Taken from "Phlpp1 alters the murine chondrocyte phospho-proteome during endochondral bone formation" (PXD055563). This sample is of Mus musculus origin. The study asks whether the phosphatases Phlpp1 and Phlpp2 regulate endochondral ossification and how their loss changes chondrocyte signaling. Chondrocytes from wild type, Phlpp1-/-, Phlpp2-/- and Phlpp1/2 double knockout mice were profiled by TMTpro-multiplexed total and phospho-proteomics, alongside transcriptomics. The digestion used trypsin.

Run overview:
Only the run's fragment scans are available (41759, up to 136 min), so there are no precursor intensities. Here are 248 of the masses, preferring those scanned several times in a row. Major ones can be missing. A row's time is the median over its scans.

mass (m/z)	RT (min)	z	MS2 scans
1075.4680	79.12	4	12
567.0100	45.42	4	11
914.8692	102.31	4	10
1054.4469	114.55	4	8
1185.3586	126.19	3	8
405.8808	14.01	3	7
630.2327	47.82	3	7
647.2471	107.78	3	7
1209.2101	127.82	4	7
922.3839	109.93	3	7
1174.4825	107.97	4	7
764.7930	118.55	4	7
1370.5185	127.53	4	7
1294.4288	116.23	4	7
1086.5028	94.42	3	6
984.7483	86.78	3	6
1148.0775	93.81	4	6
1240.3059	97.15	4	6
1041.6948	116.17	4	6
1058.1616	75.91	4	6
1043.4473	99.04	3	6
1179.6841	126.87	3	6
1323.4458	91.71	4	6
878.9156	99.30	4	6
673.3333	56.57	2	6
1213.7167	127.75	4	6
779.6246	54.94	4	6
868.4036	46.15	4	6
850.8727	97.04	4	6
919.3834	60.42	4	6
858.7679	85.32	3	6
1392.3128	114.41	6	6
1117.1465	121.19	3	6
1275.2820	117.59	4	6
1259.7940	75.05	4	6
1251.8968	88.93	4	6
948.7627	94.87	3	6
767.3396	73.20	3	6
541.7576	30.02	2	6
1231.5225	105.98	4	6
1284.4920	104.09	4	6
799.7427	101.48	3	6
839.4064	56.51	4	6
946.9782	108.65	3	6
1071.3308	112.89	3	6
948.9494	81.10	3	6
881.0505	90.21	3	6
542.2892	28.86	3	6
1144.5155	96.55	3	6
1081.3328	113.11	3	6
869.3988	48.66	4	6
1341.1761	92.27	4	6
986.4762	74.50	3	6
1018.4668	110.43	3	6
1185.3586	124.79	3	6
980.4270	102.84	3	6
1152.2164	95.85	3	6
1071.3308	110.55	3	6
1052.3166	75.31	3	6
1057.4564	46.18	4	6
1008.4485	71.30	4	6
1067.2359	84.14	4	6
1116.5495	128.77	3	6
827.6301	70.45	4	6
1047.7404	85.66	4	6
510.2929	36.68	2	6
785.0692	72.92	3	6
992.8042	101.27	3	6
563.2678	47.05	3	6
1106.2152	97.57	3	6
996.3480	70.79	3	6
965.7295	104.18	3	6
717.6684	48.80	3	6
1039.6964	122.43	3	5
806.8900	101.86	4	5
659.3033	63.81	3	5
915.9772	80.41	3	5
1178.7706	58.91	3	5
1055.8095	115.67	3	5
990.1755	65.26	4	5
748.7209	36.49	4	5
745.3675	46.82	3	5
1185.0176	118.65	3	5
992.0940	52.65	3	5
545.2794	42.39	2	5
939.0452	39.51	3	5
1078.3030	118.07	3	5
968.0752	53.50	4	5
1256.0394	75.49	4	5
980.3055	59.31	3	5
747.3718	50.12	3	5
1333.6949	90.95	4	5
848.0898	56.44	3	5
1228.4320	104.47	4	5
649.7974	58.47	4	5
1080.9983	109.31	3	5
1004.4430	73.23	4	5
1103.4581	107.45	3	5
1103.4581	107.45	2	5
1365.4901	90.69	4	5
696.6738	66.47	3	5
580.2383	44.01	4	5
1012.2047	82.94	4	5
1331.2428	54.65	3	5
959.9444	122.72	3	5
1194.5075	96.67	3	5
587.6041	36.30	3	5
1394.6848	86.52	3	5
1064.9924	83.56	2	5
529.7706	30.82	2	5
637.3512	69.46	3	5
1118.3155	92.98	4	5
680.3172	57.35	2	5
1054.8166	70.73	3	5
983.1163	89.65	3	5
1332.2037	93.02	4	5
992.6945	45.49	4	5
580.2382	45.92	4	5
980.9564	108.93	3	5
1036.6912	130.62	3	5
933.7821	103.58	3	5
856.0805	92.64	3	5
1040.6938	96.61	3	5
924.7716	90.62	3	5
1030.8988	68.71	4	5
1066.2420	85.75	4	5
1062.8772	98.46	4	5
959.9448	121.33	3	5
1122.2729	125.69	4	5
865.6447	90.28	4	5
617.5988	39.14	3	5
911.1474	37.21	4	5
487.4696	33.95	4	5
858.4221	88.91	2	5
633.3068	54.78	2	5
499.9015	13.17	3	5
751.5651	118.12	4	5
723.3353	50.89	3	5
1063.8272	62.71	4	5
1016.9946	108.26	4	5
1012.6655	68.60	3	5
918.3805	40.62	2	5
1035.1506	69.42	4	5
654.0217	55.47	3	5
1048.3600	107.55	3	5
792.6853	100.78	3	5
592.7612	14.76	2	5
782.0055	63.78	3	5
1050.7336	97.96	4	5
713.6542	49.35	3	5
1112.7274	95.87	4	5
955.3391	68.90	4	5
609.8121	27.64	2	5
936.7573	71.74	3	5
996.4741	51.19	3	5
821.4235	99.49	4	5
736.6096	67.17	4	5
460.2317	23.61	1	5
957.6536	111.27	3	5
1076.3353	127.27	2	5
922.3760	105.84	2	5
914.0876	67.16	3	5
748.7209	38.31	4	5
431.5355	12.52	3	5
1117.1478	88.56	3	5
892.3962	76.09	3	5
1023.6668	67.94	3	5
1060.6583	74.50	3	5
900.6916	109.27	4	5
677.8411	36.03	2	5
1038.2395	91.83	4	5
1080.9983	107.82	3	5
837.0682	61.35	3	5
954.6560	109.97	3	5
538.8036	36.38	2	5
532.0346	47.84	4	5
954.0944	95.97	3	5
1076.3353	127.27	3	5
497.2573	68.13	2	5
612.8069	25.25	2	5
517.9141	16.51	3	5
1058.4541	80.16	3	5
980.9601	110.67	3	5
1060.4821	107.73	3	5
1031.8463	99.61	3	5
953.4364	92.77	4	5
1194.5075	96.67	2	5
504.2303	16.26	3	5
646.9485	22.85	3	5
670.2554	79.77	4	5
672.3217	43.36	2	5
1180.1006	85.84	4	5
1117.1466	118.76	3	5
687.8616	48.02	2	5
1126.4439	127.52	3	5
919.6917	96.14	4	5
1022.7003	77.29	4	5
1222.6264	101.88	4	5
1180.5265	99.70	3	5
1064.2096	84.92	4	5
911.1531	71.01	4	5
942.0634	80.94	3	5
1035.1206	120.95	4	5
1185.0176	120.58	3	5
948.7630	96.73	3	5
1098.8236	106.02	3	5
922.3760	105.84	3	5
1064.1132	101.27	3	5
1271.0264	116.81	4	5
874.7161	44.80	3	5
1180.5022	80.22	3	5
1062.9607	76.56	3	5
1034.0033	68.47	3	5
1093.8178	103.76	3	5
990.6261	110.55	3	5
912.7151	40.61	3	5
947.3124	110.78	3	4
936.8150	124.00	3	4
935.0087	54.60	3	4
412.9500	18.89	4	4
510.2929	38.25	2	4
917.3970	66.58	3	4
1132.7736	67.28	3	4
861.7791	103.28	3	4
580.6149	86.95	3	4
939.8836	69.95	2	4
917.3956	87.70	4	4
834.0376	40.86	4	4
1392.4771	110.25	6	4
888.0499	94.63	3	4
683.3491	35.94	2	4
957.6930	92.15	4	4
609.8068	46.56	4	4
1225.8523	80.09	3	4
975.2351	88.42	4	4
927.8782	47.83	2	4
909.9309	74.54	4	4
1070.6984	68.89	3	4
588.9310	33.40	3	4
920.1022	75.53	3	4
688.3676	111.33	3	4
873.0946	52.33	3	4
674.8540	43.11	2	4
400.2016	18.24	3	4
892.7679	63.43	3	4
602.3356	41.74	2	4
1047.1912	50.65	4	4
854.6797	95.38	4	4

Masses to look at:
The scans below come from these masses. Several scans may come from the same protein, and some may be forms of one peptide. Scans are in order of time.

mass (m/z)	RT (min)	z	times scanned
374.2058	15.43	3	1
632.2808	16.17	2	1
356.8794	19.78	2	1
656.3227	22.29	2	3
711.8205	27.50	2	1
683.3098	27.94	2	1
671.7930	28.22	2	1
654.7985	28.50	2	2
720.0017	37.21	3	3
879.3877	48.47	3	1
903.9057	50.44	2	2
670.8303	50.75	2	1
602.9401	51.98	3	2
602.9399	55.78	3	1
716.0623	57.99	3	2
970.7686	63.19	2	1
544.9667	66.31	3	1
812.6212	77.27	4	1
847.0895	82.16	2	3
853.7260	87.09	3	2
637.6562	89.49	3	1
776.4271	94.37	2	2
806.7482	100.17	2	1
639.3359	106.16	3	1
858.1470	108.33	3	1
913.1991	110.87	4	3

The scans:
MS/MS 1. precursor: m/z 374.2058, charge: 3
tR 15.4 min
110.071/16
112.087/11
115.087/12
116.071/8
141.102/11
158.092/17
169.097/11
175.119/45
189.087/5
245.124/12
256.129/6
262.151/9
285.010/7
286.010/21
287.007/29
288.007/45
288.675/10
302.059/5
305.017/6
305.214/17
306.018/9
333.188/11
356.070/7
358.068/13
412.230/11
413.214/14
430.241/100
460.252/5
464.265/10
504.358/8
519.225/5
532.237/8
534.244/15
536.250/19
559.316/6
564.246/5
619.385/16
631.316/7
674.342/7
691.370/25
First choice: [TMTpro]-RDDPASR
Certainty: secure, 99%
From: KH domain-containing, RNA-binding, signal transduction-associated protein 1 (Khdrbs1, Q60749)
Identified fragments:
430.241  y(4)
175.119  y(1)
691.370  b(3)
158.092  y(1)-17
305.214  cleaved tag
413.214  y(4)-17
245.124  y(2)-17
112.087  imm R-17
412.230  y(4)-18
169.097  internal PA
333.188  y(3)
141.102  internal PA-28
288.675  b(2)(2+)
262.151  y(2)
674.342  b(3)-17
559.316  b(2)-17
256.129  internal PAS

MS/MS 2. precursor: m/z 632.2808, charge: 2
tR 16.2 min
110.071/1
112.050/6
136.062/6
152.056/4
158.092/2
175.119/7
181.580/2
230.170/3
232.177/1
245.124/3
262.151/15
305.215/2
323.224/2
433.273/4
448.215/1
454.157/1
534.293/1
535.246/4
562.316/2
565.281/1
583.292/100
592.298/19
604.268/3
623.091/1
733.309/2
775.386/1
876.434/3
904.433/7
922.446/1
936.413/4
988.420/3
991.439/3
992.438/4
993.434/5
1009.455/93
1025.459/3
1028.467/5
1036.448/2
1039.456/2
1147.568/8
First choice: [TMTpro]-QES[Phospho]SGESR
Certainty: probable, 95%
From: Eukaryotic translation initiation factor 3 subunit C (Eif3c, Q8R1B4)
Identified fragments:
583.292  parent-98(2+)
262.151  y(2)
175.119  y(1)
904.433  b(6)-98
535.246  y(5)
433.273  b(1)
245.124  y(2)-17
604.268  y(6)-98
158.092  y(1)-17
562.316  b(2)
733.309  y(7)-98
305.215  cleaved tag
448.215  y(4)
775.386  b(5)-98

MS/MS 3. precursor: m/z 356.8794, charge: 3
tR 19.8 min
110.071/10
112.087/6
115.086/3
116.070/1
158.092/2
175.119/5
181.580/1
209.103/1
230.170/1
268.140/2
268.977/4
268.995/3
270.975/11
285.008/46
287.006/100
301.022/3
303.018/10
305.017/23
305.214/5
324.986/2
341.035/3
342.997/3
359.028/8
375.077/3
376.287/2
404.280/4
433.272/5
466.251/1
First choice: [TMTpro]-QVAHGPR
Certainty: probable, 90%
From: Isoform 4 of Collagen alpha-2(XI) chain (Col11a2, Q64739-5) (or a close relative)
Identified fragments:
110.071  imm H
112.087  imm R-17
175.119  y(1)
305.214  cleaved tag
433.272  b(1)
158.092  y(1)-17
466.251  y(4)

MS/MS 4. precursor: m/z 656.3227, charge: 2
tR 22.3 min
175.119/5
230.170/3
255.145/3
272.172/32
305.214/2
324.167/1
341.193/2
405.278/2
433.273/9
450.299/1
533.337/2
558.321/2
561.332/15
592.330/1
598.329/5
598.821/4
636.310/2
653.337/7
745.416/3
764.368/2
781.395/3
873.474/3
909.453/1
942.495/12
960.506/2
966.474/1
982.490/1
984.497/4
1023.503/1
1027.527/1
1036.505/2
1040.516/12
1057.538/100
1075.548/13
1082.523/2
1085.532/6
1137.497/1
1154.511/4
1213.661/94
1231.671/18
First choice: [TMTpro]-QQPSQS[Phospho]PR
Certainty: secure, 99%
From: Zinc phosphodiesterase ELAC protein 2 (Elac2, Q80Y81)
Identified fragments:
272.172  y(2)
561.332  b(2)
942.495  b(6)-98
433.273  b(1)
653.337  y(6)-98
175.119  y(1)
781.395  y(7)-98
745.416  b(4)
255.145  y(2)-17
873.474  b(5)
533.337  a(2)
405.278  a(1)
305.214  cleaved tag
341.193  y(3)-98

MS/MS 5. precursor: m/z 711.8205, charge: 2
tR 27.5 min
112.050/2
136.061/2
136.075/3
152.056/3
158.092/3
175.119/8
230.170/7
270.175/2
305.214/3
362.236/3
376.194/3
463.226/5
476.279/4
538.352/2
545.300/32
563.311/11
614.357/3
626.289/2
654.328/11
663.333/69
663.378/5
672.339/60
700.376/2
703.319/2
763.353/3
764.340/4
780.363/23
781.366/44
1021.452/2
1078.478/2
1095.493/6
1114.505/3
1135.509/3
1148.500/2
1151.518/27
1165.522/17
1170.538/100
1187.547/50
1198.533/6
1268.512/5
First choice: [TMTpro]-GGGS[Phospho]PGYSGGSR
Certainty: secure, 99%
From: Heterogeneous nuclear ribonucleoprotein A1 (Hnrnpa1, Q5EBP8)
Identified fragments:
545.300  b(4)-98
780.363  y(8)
175.119  y(1)
463.226  y(5)
476.279  b(3)
376.194  y(4)
305.214  cleaved tag
362.236  b(1)
158.092  y(1)-17
136.075  imm Y
626.289  y(6)

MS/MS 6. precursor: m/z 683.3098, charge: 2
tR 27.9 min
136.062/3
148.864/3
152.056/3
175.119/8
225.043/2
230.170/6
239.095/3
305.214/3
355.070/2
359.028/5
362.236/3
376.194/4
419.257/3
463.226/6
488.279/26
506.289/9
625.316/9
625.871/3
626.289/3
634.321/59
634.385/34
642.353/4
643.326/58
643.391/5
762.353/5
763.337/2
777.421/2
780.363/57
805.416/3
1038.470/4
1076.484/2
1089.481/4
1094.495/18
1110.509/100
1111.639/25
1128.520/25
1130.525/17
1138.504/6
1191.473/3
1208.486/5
Against scan 5, this peptide measures about 57.02 Da lighter. Shared peaks include scan 5's b(1), y(1), y(4), y(5), y(6) and y(8). Shifted by that mass: that scan's b(3) to 419.257 (b(2) here).
First choice: [TMTpro]-GGS[Phospho]PGYSGGSR
Certainty: secure, 99%
From: Heterogeneous nuclear ribonucleoprotein A1 (Hnrnpa1, Q5EBP8)
Identified fragments:
634.321  parent-98(2+)
780.363  y(8)
488.279  b(3)-98
175.119  y(1)
463.226  y(5)
762.353  y(8)-18
642.353  b(5)-98
376.194  y(4)
362.236  b(1)
626.289  y(6)
805.416  b(6)-98
305.214  cleaved tag
419.257  b(2)
763.337  y(8)-17

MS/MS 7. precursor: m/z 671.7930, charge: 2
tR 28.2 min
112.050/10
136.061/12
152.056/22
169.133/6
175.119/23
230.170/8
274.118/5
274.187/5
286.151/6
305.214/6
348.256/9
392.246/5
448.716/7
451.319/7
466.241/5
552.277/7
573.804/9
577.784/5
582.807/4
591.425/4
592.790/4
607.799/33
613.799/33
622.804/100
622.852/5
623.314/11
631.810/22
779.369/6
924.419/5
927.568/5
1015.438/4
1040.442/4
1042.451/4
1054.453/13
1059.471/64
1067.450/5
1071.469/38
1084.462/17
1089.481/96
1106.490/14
First choice: [TMTpro]-SC[Carbamidomethyl]ASS[Phospho]YQR
Certainty: uncertain, 60%
Next best: [TMTpro]-SC[Carbamidomethyl]AS[Phospho]SYQR - outside chance, 35%
From: Folliculin-interacting protein 1 (Fnip1, Q68FD7)
Identified fragments, assuming the first:
622.804  parent-98(2+)
175.119  y(1)
623.314  b(3)
552.277  b(2)
305.214  cleaved tag
286.151  y(2)-17
779.369  b(5)-98
392.246  b(1)
466.241  y(3)

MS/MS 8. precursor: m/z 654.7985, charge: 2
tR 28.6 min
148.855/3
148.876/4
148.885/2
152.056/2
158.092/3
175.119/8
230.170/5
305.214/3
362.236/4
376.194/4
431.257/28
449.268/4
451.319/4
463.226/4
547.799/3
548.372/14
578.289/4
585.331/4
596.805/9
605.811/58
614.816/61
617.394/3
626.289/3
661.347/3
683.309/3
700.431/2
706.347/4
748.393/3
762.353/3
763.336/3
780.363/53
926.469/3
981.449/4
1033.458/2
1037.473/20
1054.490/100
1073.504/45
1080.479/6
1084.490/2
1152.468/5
Against scan 6, this peptide measures about 57.02 Da lighter. Recurring here: scan 6's b(1), y(1), y(4), y(5) and y(8).
First choice: [TMTpro]-GS[Phospho]PGYSGGSR
Certainty: secure, 99%
From: Heterogeneous nuclear ribonucleoprotein A1 (Hnrnpa1, Q5EBP8)
Identified fragments:
605.811  parent-98(2+)
780.363  y(8)
431.257  b(2)-98
175.119  y(1)
463.226  y(5)
362.236  b(1)
376.194  y(4)
585.331  b(4)-98
763.336  y(8)-17
626.289  b(3)
158.092  y(1)-17
762.353  y(8)-18
305.214  cleaved tag
683.309  b(4)
748.393  b(5)-98

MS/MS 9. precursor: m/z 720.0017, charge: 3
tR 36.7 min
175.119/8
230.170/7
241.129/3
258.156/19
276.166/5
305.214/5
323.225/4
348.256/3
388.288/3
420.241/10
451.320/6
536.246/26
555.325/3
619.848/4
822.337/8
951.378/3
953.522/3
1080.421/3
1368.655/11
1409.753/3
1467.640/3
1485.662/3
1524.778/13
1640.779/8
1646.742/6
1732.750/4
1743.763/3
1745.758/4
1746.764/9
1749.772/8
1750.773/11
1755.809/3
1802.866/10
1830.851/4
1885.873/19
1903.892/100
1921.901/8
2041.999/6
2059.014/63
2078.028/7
First choice: [TMTpro]-DQK[TMTpro]EEGNDYDT[Phospho]R
Certainty: secure, 99%
From: YTH domain-containing protein 1 (Ythdc1, E9Q5K9)
Identified fragments:
536.246  y(4)-98
258.156  y(2)-98
1524.778  b(8)
420.241  b(1)
1802.866  b(10)
822.337  y(7)-98
175.119  y(1)
1640.779  y(11)-98
305.214  cleaved tag
619.848  b(5)(2+)
951.378  y(8)-98
1409.753  b(7)
1080.421  y(9)-98
555.325  b(4)(2+)

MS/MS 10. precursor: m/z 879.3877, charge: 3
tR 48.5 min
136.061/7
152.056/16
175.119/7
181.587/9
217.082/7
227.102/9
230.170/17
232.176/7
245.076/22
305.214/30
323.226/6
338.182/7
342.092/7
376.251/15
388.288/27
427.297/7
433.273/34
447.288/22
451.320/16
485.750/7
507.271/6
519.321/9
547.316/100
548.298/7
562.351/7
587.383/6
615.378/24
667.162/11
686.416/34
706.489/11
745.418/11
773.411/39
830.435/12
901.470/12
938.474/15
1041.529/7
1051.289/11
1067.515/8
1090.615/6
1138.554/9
First choice: [TMTpro]-QNPEQS[Phospho]ADEDAEK[TMTpro]NEED
Certainty: secure, 99%
From: Eukaryotic translation initiation factor 3 subunit C (Eif3c, Q8R1B4)
Identified fragments:
547.316  b(2)
773.411  b(4)
433.273  b(1)
305.214  cleaved tag
245.076  y(2)-18
938.474  y(5)
901.470  b(5)
745.418  a(4)
227.102  internal PE
519.321  a(2)
1138.554  y(7)
1067.515  y(6)
562.351  internal EK[TMTpro]
1041.529  b(7)-98

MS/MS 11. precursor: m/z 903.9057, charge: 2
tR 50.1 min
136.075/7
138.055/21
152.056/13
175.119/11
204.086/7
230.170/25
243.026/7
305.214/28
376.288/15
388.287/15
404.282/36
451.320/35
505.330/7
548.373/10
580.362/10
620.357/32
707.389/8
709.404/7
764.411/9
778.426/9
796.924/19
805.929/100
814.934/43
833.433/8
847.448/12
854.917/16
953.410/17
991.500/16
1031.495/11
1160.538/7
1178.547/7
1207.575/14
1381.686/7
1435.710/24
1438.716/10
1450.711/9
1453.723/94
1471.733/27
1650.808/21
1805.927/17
First choice: [TMTpro]-VTDSGS[Phospho]S[Phospho]EEK[TMTpro]
Certainty: secure, 99%
From: Osteopontin (Spp1, P10923)
Identified fragments:
404.282  b(1)
451.320  y(1)
620.357  b(3)
305.214  cleaved tag
854.917  parent-98(2+)
376.288  a(1)
580.362  y(2)
778.426  y(4)-98
764.411  b(5)
707.389  b(4)
833.433  b(6)-98
709.404  y(3)
505.330  b(2)

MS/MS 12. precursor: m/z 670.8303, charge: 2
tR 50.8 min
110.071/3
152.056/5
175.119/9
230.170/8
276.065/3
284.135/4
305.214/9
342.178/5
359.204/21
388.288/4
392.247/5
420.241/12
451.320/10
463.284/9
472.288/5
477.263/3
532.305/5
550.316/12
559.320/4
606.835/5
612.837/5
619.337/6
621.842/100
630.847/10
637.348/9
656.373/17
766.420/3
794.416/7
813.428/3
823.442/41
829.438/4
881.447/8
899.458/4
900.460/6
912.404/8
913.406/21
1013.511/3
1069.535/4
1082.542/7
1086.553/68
First choice: [TMTpro]-DGPPSALGS[Phospho]R
Certainty: probable, 85%
From: RAS protein activator like-3 (Rasal3, Q8C2K5)
Identified fragments:
621.842  parent-98(2+)
823.442  y(9)-98
420.241  b(1)
305.214  cleaved tag
175.119  y(1)
392.247  a(1)
829.438  b(6)
477.263  b(2)
766.420  y(8)-98

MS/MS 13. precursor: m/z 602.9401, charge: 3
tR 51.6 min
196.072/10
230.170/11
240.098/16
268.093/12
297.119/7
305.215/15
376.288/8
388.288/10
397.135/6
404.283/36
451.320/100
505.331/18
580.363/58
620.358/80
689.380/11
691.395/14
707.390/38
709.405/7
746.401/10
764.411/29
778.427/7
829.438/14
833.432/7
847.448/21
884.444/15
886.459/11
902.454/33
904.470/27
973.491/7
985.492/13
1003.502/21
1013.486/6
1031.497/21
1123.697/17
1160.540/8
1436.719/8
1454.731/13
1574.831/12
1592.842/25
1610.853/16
Same neutral mass as scan 11, in a different charge state, but 2 min later. The peaks in common include that scan's b(1), b(2), b(3), b(4), b(5), y(1), y(2) and y(3).
First choice: [TMTpro]-VTDSGS[Phospho]S[Phospho]EEK[TMTpro]
Certainty: secure, 99%
From: Osteopontin (Spp1, P10923)
Identified fragments:
451.320  y(1)
620.358  b(3)
580.363  y(2)
707.390  b(4)
404.283  b(1)
764.411  b(5)
505.331  b(2)
305.215  cleaved tag
691.395  y(3)-18
689.380  b(4)-18
746.401  b(5)-18
376.288  a(1)
709.405  y(3)
778.427  y(4)-98
833.432  b(6)-98

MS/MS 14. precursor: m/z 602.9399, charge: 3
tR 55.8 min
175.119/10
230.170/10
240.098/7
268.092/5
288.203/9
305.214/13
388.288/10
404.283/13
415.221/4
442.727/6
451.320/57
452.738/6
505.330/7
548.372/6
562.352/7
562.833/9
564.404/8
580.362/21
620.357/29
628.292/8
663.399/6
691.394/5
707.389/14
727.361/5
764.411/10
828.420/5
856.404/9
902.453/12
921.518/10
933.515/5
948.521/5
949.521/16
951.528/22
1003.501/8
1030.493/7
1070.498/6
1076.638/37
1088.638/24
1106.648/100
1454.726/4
The same precursor as scan 13, but 4 min later. Shared peaks include that scan's b(1), b(2), b(3), b(4), b(5), y(1) and y(2).
First choice: [TMTpro]-VTDSGS[Phospho]S[Phospho]EEK[TMTpro]
Certainty: secure, 99%
From: Osteopontin (Spp1, P10923)
Identified fragments:
451.320  y(1)
620.357  b(3)
580.362  y(2)
707.389  b(4)
305.214  cleaved tag
404.283  b(1)
764.411  b(5)
562.352  y(2)-18
505.330  b(2)
691.394  y(3)-18

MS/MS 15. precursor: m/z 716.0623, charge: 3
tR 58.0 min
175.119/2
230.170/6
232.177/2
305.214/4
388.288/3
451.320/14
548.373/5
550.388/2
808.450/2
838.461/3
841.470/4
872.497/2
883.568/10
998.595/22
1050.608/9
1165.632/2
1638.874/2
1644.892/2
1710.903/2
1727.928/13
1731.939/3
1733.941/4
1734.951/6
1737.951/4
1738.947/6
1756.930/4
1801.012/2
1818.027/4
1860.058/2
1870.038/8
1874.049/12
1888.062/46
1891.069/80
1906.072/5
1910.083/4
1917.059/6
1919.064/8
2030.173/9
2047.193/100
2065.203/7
First choice: [TMTpro]-S[Phospho]K[TMTpro]EDDRYLK[TMTpro]
Certainty: probable, 90%
From: Osteopontin (Spp1, P10923)
Identified fragments:
998.595  y(5)
451.320  y(1)
883.568  y(4)
1050.608  b(4)-98
305.214  cleaved tag
1165.632  b(5)-98

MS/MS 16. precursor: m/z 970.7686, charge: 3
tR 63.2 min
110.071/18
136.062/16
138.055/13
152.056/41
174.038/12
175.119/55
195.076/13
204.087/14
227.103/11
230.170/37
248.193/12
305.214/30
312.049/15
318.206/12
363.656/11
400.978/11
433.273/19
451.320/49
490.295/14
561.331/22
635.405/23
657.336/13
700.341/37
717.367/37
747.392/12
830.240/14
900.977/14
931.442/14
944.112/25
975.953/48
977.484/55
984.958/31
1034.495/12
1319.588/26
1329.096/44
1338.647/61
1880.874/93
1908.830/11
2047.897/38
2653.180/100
First choice: [TMTpro]-QGAGEN[Deamidated]S[Phospho]PC[Carbamidomethyl]REPYTPYPPGYQR with an M+1 precursor
Certainty: probable, 90%
From: FAT atypical cadherin 1 (Fat1, A0A1L1SQU7)
Identified fragments:
1880.874  y(15)
1338.647  y(11)
977.484  y(8)
175.119  y(1)
717.367  y(6)
700.341  y(6)-17
305.214  cleaved tag
561.331  b(3)
433.273  b(1)
931.442  b(7)-98
490.295  b(2)
747.392  b(5)
227.103  internal EP

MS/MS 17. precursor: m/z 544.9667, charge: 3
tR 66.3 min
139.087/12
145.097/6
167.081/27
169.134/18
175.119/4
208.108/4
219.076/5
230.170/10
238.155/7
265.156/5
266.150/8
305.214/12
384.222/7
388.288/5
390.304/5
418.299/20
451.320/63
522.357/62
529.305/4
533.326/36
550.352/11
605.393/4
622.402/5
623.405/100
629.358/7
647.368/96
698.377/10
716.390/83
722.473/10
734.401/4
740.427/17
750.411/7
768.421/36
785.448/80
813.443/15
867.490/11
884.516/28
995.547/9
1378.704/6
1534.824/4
First choice: [TMTpro]-LDNS[Phospho]PVTAK[TMTpro]
Certainty: secure, 99%
From: DNA excision repair protein ERCC-6-like 2 (Ercc6l2, Q9JIM3)
Identified fragments:
623.405  y(3)
647.368  b(3)
716.390  b(4)-98
451.320  y(1)
522.357  y(2)
533.326  b(2)
418.299  b(1)
813.443  b(5)-98
305.214  cleaved tag
722.473  y(4)
629.358  b(3)-18
390.304  a(1)
605.393  y(3)-18

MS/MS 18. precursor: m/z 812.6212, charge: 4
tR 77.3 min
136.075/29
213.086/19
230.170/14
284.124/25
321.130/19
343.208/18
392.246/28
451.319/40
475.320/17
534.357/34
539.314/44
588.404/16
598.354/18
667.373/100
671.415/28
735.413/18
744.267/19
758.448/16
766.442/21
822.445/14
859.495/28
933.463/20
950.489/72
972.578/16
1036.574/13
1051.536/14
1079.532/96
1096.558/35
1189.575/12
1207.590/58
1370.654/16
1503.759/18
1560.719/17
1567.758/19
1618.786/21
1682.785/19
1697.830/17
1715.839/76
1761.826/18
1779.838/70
First choice: [TMTpro]-SFQVS[Phospho]DEQYPDATDEDLTSHM[Oxidation]K[TMTpro]
Certainty: secure, 99%
From: Osteopontin (Spp1, P10923)
Identified fragments:
667.373  b(3)
1079.532  b(7)-98
1715.839  y(13)-64
950.489  b(6)-98
1779.838  y(13)
1207.590  b(8)-98
539.314  b(2)
451.319  y(1)
534.357  y(2)-64
136.075  imm Y
392.246  b(1)
671.415  y(3)-64
859.495  y(5)-64
284.124  internal PDA
766.442  b(4)
1618.786  y(12)-64
1567.758  y(11)
213.086  internal PD
1682.785  y(12)
735.413  y(3)
598.354  y(2)
1761.826  y(13)-18
1503.759  y(11)-64
972.578  y(6)-64
1370.654  b(9)-98
758.448  y(4)-64
822.445  y(4)
1036.574  y(6)

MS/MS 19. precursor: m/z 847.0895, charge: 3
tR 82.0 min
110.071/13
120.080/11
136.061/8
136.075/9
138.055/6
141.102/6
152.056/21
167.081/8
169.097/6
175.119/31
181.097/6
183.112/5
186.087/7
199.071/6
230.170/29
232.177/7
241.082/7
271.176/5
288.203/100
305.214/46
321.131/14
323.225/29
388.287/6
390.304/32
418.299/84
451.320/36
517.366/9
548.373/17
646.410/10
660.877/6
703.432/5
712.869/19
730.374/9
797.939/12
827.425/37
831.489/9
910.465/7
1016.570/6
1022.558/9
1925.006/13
First choice: [TMTpro]-IVEGQGQSSEVIS[Phospho]PPEEVNR with an M+1 precursor
Certainty: uncertain, 55%
Next best: [TMTpro]-IVEGQGQSS[Phospho]EVISPPEEVNR with an M+1 precursor - outside chance, 5%
From: Kinesin-like protein KIF1B (Kif1b, Q60575), if the peptide is right
Identified fragments, assuming the first:
418.299  b(1)
305.214  cleaved tag
390.304  a(1)
175.119  y(1)
646.410  b(3)
517.366  b(2)
831.489  b(5)
1016.570  b(7)
703.432  b(4)

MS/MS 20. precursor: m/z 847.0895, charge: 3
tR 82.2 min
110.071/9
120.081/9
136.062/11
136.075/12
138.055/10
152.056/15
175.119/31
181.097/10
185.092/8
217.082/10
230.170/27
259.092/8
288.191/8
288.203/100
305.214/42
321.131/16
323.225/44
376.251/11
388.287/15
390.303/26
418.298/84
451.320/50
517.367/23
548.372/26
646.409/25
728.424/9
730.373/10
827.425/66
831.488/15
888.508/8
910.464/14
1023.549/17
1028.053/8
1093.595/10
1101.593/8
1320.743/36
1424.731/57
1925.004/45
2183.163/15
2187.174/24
First choice: [TMTpro]-IVEGQGQSSEVIS[Phospho]PPEEVNR with an M+1 precursor
Certainty: uncertain, 55%
From: Kinesin-like protein KIF1B (Kif1b, Q60575), if the peptide is right
Identified fragments:
418.298  b(1)
305.214  cleaved tag
175.119  y(1)
390.303  a(1)
646.409  b(3)
517.367  b(2)
831.488  b(5)
888.508  b(6)

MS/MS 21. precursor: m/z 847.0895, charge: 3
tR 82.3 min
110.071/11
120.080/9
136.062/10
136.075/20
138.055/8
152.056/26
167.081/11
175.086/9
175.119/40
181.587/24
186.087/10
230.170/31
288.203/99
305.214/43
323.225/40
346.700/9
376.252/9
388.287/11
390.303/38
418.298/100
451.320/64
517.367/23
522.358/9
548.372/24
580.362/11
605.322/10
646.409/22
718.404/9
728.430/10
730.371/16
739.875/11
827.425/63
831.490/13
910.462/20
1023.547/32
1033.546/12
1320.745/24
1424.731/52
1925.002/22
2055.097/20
First choice: [TMTpro]-IVEGQGQSSEVIS[Phospho]PPEEVNR with an M+1 precursor
Certainty: uncertain, 40%
From: Kinesin-like protein KIF1B (Kif1b, Q60575), if the peptide is right
Identified fragments:
418.298  b(1)
305.214  cleaved tag
175.119  y(1)
390.303  a(1)
517.367  b(2)
646.409  b(3)
831.490  b(5)

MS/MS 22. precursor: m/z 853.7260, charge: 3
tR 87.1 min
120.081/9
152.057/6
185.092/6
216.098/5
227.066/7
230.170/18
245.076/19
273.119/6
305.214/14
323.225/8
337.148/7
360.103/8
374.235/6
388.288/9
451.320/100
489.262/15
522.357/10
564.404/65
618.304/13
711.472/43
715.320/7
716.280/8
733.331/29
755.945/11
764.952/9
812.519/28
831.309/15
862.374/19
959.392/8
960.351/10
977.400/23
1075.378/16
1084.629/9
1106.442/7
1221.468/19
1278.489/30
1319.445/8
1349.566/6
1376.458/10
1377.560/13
First choice: [TMTpro]-S[Phospho]DEDEDEDGVGNTTFLK[TMTpro]
Certainty: secure, 99%
From: Eukaryotic translation initiation factor 3 subunit C (Eif3c, Q8R1B4)
Identified fragments:
451.320  y(1)
564.404  y(2)
711.472  y(3)
1278.489  b(9)-98
733.331  b(4)-98
812.519  y(4)
977.400  b(6)-98
1221.468  b(8)-98
862.374  b(5)-98
245.076  internal DE
1075.378  b(6)
489.262  b(2)-98
831.309  b(4)
305.214  cleaved tag
618.304  b(3)-98
1377.560  b(10)-98
960.351  b(5)
1376.458  b(9)
1084.629  y(7)
120.081  imm F
716.280  b(3)
360.103  internal DED
1319.445  b(8)
1106.442  b(7)-98
227.066  internal DE-18
273.119  internal GNT
216.098  internal NT

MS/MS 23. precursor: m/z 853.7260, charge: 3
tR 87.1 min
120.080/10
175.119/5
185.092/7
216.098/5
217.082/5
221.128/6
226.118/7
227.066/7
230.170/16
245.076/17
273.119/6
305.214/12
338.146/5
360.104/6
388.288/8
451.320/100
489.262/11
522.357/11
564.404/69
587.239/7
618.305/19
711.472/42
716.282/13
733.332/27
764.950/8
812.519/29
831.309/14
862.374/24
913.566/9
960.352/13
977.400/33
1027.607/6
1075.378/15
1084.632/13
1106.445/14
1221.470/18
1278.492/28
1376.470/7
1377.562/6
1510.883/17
Same precursor as scan 22 and at about the same time. The peaks in common include that scan's b(5), b(6), b(9), y(1), y(2), y(3), y(4) and y(7).
First choice: [TMTpro]-S[Phospho]DEDEDEDGVGNTTFLK[TMTpro]
Certainty: secure, 99%
From: Eukaryotic translation initiation factor 3 subunit C (Eif3c, Q8R1B4)
Identified fragments:
451.320  y(1)
564.404  y(2)
711.472  y(3)
977.400  b(6)-98
812.519  y(4)
1278.492  b(9)-98
733.332  b(4)-98
862.374  b(5)-98
618.305  b(3)-98
1221.470  b(8)-98
245.076  internal DE
1075.378  b(6)
1106.445  b(7)-98
831.309  b(4)
960.352  b(5)
1084.632  y(7)
716.282  b(3)
305.214  cleaved tag
489.262  b(2)-98
120.080  imm F
913.566  y(5)
1376.470  b(9)
227.066  internal DE-18
587.239  b(2)
1377.562  b(10)-98
1027.607  y(6)
360.104  internal DED
273.119  internal GNT
217.082  internal DE-28
216.098  internal NT

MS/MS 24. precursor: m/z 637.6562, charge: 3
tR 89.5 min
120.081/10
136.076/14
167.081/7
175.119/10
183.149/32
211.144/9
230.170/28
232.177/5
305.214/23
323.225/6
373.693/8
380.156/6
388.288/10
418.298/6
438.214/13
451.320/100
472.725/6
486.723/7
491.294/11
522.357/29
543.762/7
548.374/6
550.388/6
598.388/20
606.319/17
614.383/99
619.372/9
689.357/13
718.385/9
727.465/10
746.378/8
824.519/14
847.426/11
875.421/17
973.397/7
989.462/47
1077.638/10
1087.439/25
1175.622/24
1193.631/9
First choice: [TMTpro]-WDT[Phospho]GENPIYK[TMTpro]
Certainty: secure, 99%
From: Integrin beta-1 (Itgb1, P09055)
Identified fragments:
451.320  y(1)
614.383  y(2)
989.462  b(6)-98
183.149  internal PI-28
1087.439  b(6)
305.214  cleaved tag
875.421  b(5)-98
606.319  b(2)
136.076  imm Y
824.519  y(4)
689.357  b(3)-98
491.294  b(1)
727.465  y(3)
211.144  internal PI
746.378  b(4)-98
973.397  b(5)

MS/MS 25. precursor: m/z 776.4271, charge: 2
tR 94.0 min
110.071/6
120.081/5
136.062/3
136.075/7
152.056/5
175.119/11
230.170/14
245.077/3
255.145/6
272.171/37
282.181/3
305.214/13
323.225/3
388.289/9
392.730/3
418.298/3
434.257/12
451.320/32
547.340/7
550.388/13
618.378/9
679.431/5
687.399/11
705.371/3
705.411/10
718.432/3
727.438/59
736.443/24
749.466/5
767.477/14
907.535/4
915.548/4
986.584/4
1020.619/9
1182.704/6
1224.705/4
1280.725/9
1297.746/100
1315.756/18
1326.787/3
First choice: [TMTpro]-ELASPLALT[Phospho]PR
Certainty: secure, 98%
From: Nuclear pore membrane glycoprotein 210 (Nup210, Q9QY81)
Identified fragments:
727.438  parent-98(2+)
272.171  y(2)
305.214  cleaved tag
434.257  b(1)
175.119  y(1)
687.399  b(4)-18
705.411  b(4)
1020.619  y(10)-98
618.378  b(3)
547.340  b(2)
255.145  y(2)-17
1182.704  b(9)-98
749.466  y(7)-98
915.548  b(6)
986.584  b(7)
907.535  y(9)-98
282.181  internal PLA

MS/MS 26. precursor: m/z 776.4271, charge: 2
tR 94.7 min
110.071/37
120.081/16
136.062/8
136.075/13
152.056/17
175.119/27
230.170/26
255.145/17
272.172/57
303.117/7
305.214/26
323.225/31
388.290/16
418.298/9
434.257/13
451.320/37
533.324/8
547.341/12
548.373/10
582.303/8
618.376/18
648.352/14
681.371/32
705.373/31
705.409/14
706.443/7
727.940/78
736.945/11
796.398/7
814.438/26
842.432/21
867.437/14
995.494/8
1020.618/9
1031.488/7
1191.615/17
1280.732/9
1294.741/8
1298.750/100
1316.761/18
The same precursor as scan 25. The peaks in common include scan 25's b(1), b(2), b(3), b(4), y(1) and y(2).
First choice: [TMTpro]-ELASPLALT[Phospho]PR
Certainty: probable, 95%
From: Nuclear pore membrane glycoprotein 210 (Nup210, Q9QY81)
Identified fragments:
272.172  y(2)
175.119  y(1)
305.214  cleaved tag
618.376  b(3)
255.145  y(2)-17
705.409  b(4)
434.257  b(1)
547.341  b(2)
1020.618  y(10)-98

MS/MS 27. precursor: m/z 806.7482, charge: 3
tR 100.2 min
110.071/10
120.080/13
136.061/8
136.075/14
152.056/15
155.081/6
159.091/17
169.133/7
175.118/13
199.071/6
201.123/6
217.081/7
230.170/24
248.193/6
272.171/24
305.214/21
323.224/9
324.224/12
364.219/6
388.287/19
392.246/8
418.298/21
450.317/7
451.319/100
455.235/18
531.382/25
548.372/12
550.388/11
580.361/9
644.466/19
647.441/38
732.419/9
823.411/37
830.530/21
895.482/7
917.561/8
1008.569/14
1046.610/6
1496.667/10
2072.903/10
First choice: [TMTpro]-LLLGESEDS[Phospho]EAENPVK[TMTpro]
Certainty: secure, 99%
From: DNA excision repair protein ERCC-6-like 2 (Ercc6l2, Q9JIM3)
Identified fragments:
451.319  y(1)
647.441  y(3)
531.382  b(2)
830.530  b(5)
418.298  b(1)
305.214  cleaved tag
644.466  b(3)
324.224  y(3)(2+)
550.388  y(2)
917.561  b(6)
217.081  internal ES
199.071  internal ES-18
1046.610  b(7)

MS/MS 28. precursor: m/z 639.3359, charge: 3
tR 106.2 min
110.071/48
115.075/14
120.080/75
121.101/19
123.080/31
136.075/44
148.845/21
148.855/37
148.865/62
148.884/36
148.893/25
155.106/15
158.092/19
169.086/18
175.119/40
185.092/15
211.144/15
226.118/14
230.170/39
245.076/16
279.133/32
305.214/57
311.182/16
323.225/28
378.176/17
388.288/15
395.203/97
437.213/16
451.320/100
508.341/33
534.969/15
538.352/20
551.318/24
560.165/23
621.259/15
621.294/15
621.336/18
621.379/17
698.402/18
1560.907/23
First choice: no peptide assigned

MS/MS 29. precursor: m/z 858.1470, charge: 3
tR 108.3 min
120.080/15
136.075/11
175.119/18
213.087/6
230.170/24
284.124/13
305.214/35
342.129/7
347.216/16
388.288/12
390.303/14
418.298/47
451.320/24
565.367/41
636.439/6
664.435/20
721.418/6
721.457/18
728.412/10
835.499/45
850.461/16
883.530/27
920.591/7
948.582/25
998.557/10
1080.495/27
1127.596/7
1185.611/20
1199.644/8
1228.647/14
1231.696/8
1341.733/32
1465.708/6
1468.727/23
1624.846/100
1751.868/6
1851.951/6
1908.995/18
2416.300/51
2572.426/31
First choice: [TMTpro]-LFVGNLPADITEDEFK[TMTpro]R
Certainty: secure, 99%
From: Splicing factor, proline- and glutamine-rich (Sfpq, Q8VIJ6)
Identified fragments:
1624.846  y(11)
418.298  b(1)
835.499  b(5)
565.367  b(2)
305.214  cleaved tag
1341.733  y(8)
2572.426  parent
883.530  y(4)
948.582  b(6)
664.435  b(3)
721.457  b(4)
175.119  y(1)
1908.995  y(14)
120.080  imm F
1228.647  y(7)
390.303  a(1)
284.124  internal PAD
998.557  y(5)
1231.696  b(9)
920.591  a(6)
1127.596  y(6)
636.439  a(3)

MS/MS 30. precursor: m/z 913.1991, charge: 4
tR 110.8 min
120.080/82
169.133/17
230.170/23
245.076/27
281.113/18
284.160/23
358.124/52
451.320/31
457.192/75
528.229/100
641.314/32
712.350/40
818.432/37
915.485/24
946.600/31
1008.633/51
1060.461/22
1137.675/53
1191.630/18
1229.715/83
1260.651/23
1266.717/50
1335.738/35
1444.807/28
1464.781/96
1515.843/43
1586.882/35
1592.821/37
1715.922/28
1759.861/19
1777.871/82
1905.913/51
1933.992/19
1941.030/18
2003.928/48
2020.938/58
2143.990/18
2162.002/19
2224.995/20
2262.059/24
First choice: [Acetyl]-ADEVALALQAAGS[Phospho]PSAAAAM[Oxidation]EAASQPADEPLRK[TMTpro]
Certainty: favoured, 70%
Next best: [Acetyl]-ADEVALALQAAGSPS[Phospho]AAAAM[Oxidation]EAASQPADEPLRK[TMTpro] - outside chance, 20%
From: NAD-dependent protein deacetylase sirtuin-1 (Sirt1, Q923E4)
Identified fragments, assuming the first:
528.229  b(5)
1229.715  y(8)
457.192  b(4)
358.124  b(3)
1515.843  y(11)
712.350  b(7)
1586.882  y(12)
641.314  b(6)
451.320  y(1)
946.600  y(5)
1715.922  y(13)
1444.807  y(10)
1933.992  y(15)
1759.861  y(32)-18(2+)
1941.030  y(16)-64

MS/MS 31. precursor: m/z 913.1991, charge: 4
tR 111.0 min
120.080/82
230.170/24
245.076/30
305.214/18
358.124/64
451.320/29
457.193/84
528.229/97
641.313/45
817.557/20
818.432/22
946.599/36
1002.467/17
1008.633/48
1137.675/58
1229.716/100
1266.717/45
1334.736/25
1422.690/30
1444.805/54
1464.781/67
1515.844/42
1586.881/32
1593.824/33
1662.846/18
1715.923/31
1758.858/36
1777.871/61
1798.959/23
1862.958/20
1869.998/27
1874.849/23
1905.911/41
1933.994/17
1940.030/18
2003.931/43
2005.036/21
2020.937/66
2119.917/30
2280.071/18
First choice: [Acetyl]-ADEVALALQAAGS[Phospho]PSAAAAM[Oxidation]EAASQPADEPLRK[TMTpro]
Certainty: favoured, 70%
Next best: [Acetyl]-ADEVALALQAAGSPS[Phospho]AAAAM[Oxidation]EAASQPADEPLRK[TMTpro] - outside chance, 20%
From: NAD-dependent protein deacetylase sirtuin-1 (Sirt1, Q923E4)
Identified fragments, assuming the first:
1229.716  y(8)
528.229  b(5)
457.193  b(4)
358.124  b(3)
1444.805  y(10)
641.313  b(6)
1515.844  y(11)
946.599  y(5)
1586.881  y(12)
1715.923  y(13)
245.076  internal DE
451.320  y(1)
1869.998  y(15)-64
1798.959  y(14)-64
2005.036  y(16)
1862.958  y(14)
817.557  y(4)
305.214  cleaved tag
1933.994  y(15)

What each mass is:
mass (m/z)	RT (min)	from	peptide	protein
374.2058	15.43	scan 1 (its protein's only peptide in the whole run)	[TMTpro]-RDDPASR	Khdrbs1 (rests on one peptide)
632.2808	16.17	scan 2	[TMTpro]-QES[Phospho]SGESR	Eif3c
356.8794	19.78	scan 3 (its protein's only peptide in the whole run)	[TMTpro]-QVAHGPR	Col11a2 (or a close relative) (rests on one peptide)
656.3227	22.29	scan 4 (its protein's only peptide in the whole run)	[TMTpro]-QQPSQS[Phospho]PR	Elac2 (rests on one peptide)
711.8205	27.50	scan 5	[TMTpro]-GGGS[Phospho]PGYSGGSR	Hnrnpa1
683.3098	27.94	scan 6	[TMTpro]-GGS[Phospho]PGYSGGSR	Hnrnpa1
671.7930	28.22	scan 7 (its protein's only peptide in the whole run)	[TMTpro]-SC[Carbamidomethyl]ASS[Phospho]YQR (site uncertain)	Fnip1 (rests on one peptide)
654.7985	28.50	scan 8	[TMTpro]-GS[Phospho]PGYSGGSR	Hnrnpa1
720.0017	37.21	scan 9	[TMTpro]-DQK[TMTpro]EEGNDYDT[Phospho]R	Ythdc1
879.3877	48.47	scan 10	[TMTpro]-QNPEQS[Phospho]ADEDAEK[TMTpro]NEED	Eif3c
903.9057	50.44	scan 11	[TMTpro]-VTDSGS[Phospho]S[Phospho]EEK[TMTpro]	Spp1
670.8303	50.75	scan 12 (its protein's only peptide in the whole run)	[TMTpro]-DGPPSALGS[Phospho]R	Rasal3 (rests on one peptide)
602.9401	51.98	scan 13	[TMTpro]-VTDSGS[Phospho]S[Phospho]EEK[TMTpro]	Spp1
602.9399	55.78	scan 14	[TMTpro]-VTDSGS[Phospho]S[Phospho]EEK[TMTpro]	Spp1
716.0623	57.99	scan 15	[TMTpro]-S[Phospho]K[TMTpro]EDDRYLK[TMTpro]	Spp1
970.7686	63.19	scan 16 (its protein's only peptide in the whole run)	[TMTpro]-QGAGEN[Deamidated]S[Phospho]PC[Carbamidomethyl]REPYTPYPPGYQR with an M+1 precursor	Fat1 (rests on one peptide)
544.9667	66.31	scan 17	[TMTpro]-LDNS[Phospho]PVTAK[TMTpro]	Ercc6l2
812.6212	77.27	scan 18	[TMTpro]-SFQVS[Phospho]DEQYPDATDEDLTSHM[Oxidation]K[TMTpro]	Spp1
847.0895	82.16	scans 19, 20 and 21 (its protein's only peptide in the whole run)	[TMTpro]-IVEGQGQSSEVIS[Phospho]PPEEVNR with an M+1 precursor (uncertain)	Kif1b, if the peptide is right (rests on one peptide)
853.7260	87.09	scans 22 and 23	[TMTpro]-S[Phospho]DEDEDEDGVGNTTFLK[TMTpro]	Eif3c
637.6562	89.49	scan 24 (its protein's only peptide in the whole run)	[TMTpro]-WDT[Phospho]GENPIYK[TMTpro]	Itgb1 (rests on one peptide)
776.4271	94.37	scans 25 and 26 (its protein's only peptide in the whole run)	[TMTpro]-ELASPLALT[Phospho]PR	Nup210 (rests on one peptide)
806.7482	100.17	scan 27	[TMTpro]-LLLGESEDS[Phospho]EAENPVK[TMTpro]	Ercc6l2
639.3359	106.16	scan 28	unknown	-
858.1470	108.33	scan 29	[TMTpro]-LFVGNLPADITEDEFK[TMTpro]R	Sfpq
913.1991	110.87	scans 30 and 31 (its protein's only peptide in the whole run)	[Acetyl]-ADEVALALQAAGS[Phospho]PSAAAAM[Oxidation]EAASQPADEPLRK[TMTpro] (site uncertain)	Sirt1 (rests on one peptide)

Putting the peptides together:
- Scans 2, 10, 22 and 23: 3 peptides of Eukaryotic translation initiation factor 3 subunit C (Eif3c, Q8R1B4). These scans cover residues 161-177, 182-198 and 201-208 of its 911 residues.
- Scans 5, 6 and 8: 3 peptides of Heterogeneous nuclear ribonucleoprotein A1 (Hnrnpa1, Q5EBP8). These scans cover residues 254-265 of its 373 residues.
- Scans 11, 13, 14, 15 and 18: 3 peptides of Osteopontin (Spp1, P10923). These scans cover residues 21-30, 158-179 and 271-279 of its 294 residues.
- Scans 17 and 27: 2 peptides of DNA excision repair protein ERCC-6-like 2 (Ercc6l2, Q9JIM3). These scans cover residues 912-927 and 1003-1011 of its 1537 residues.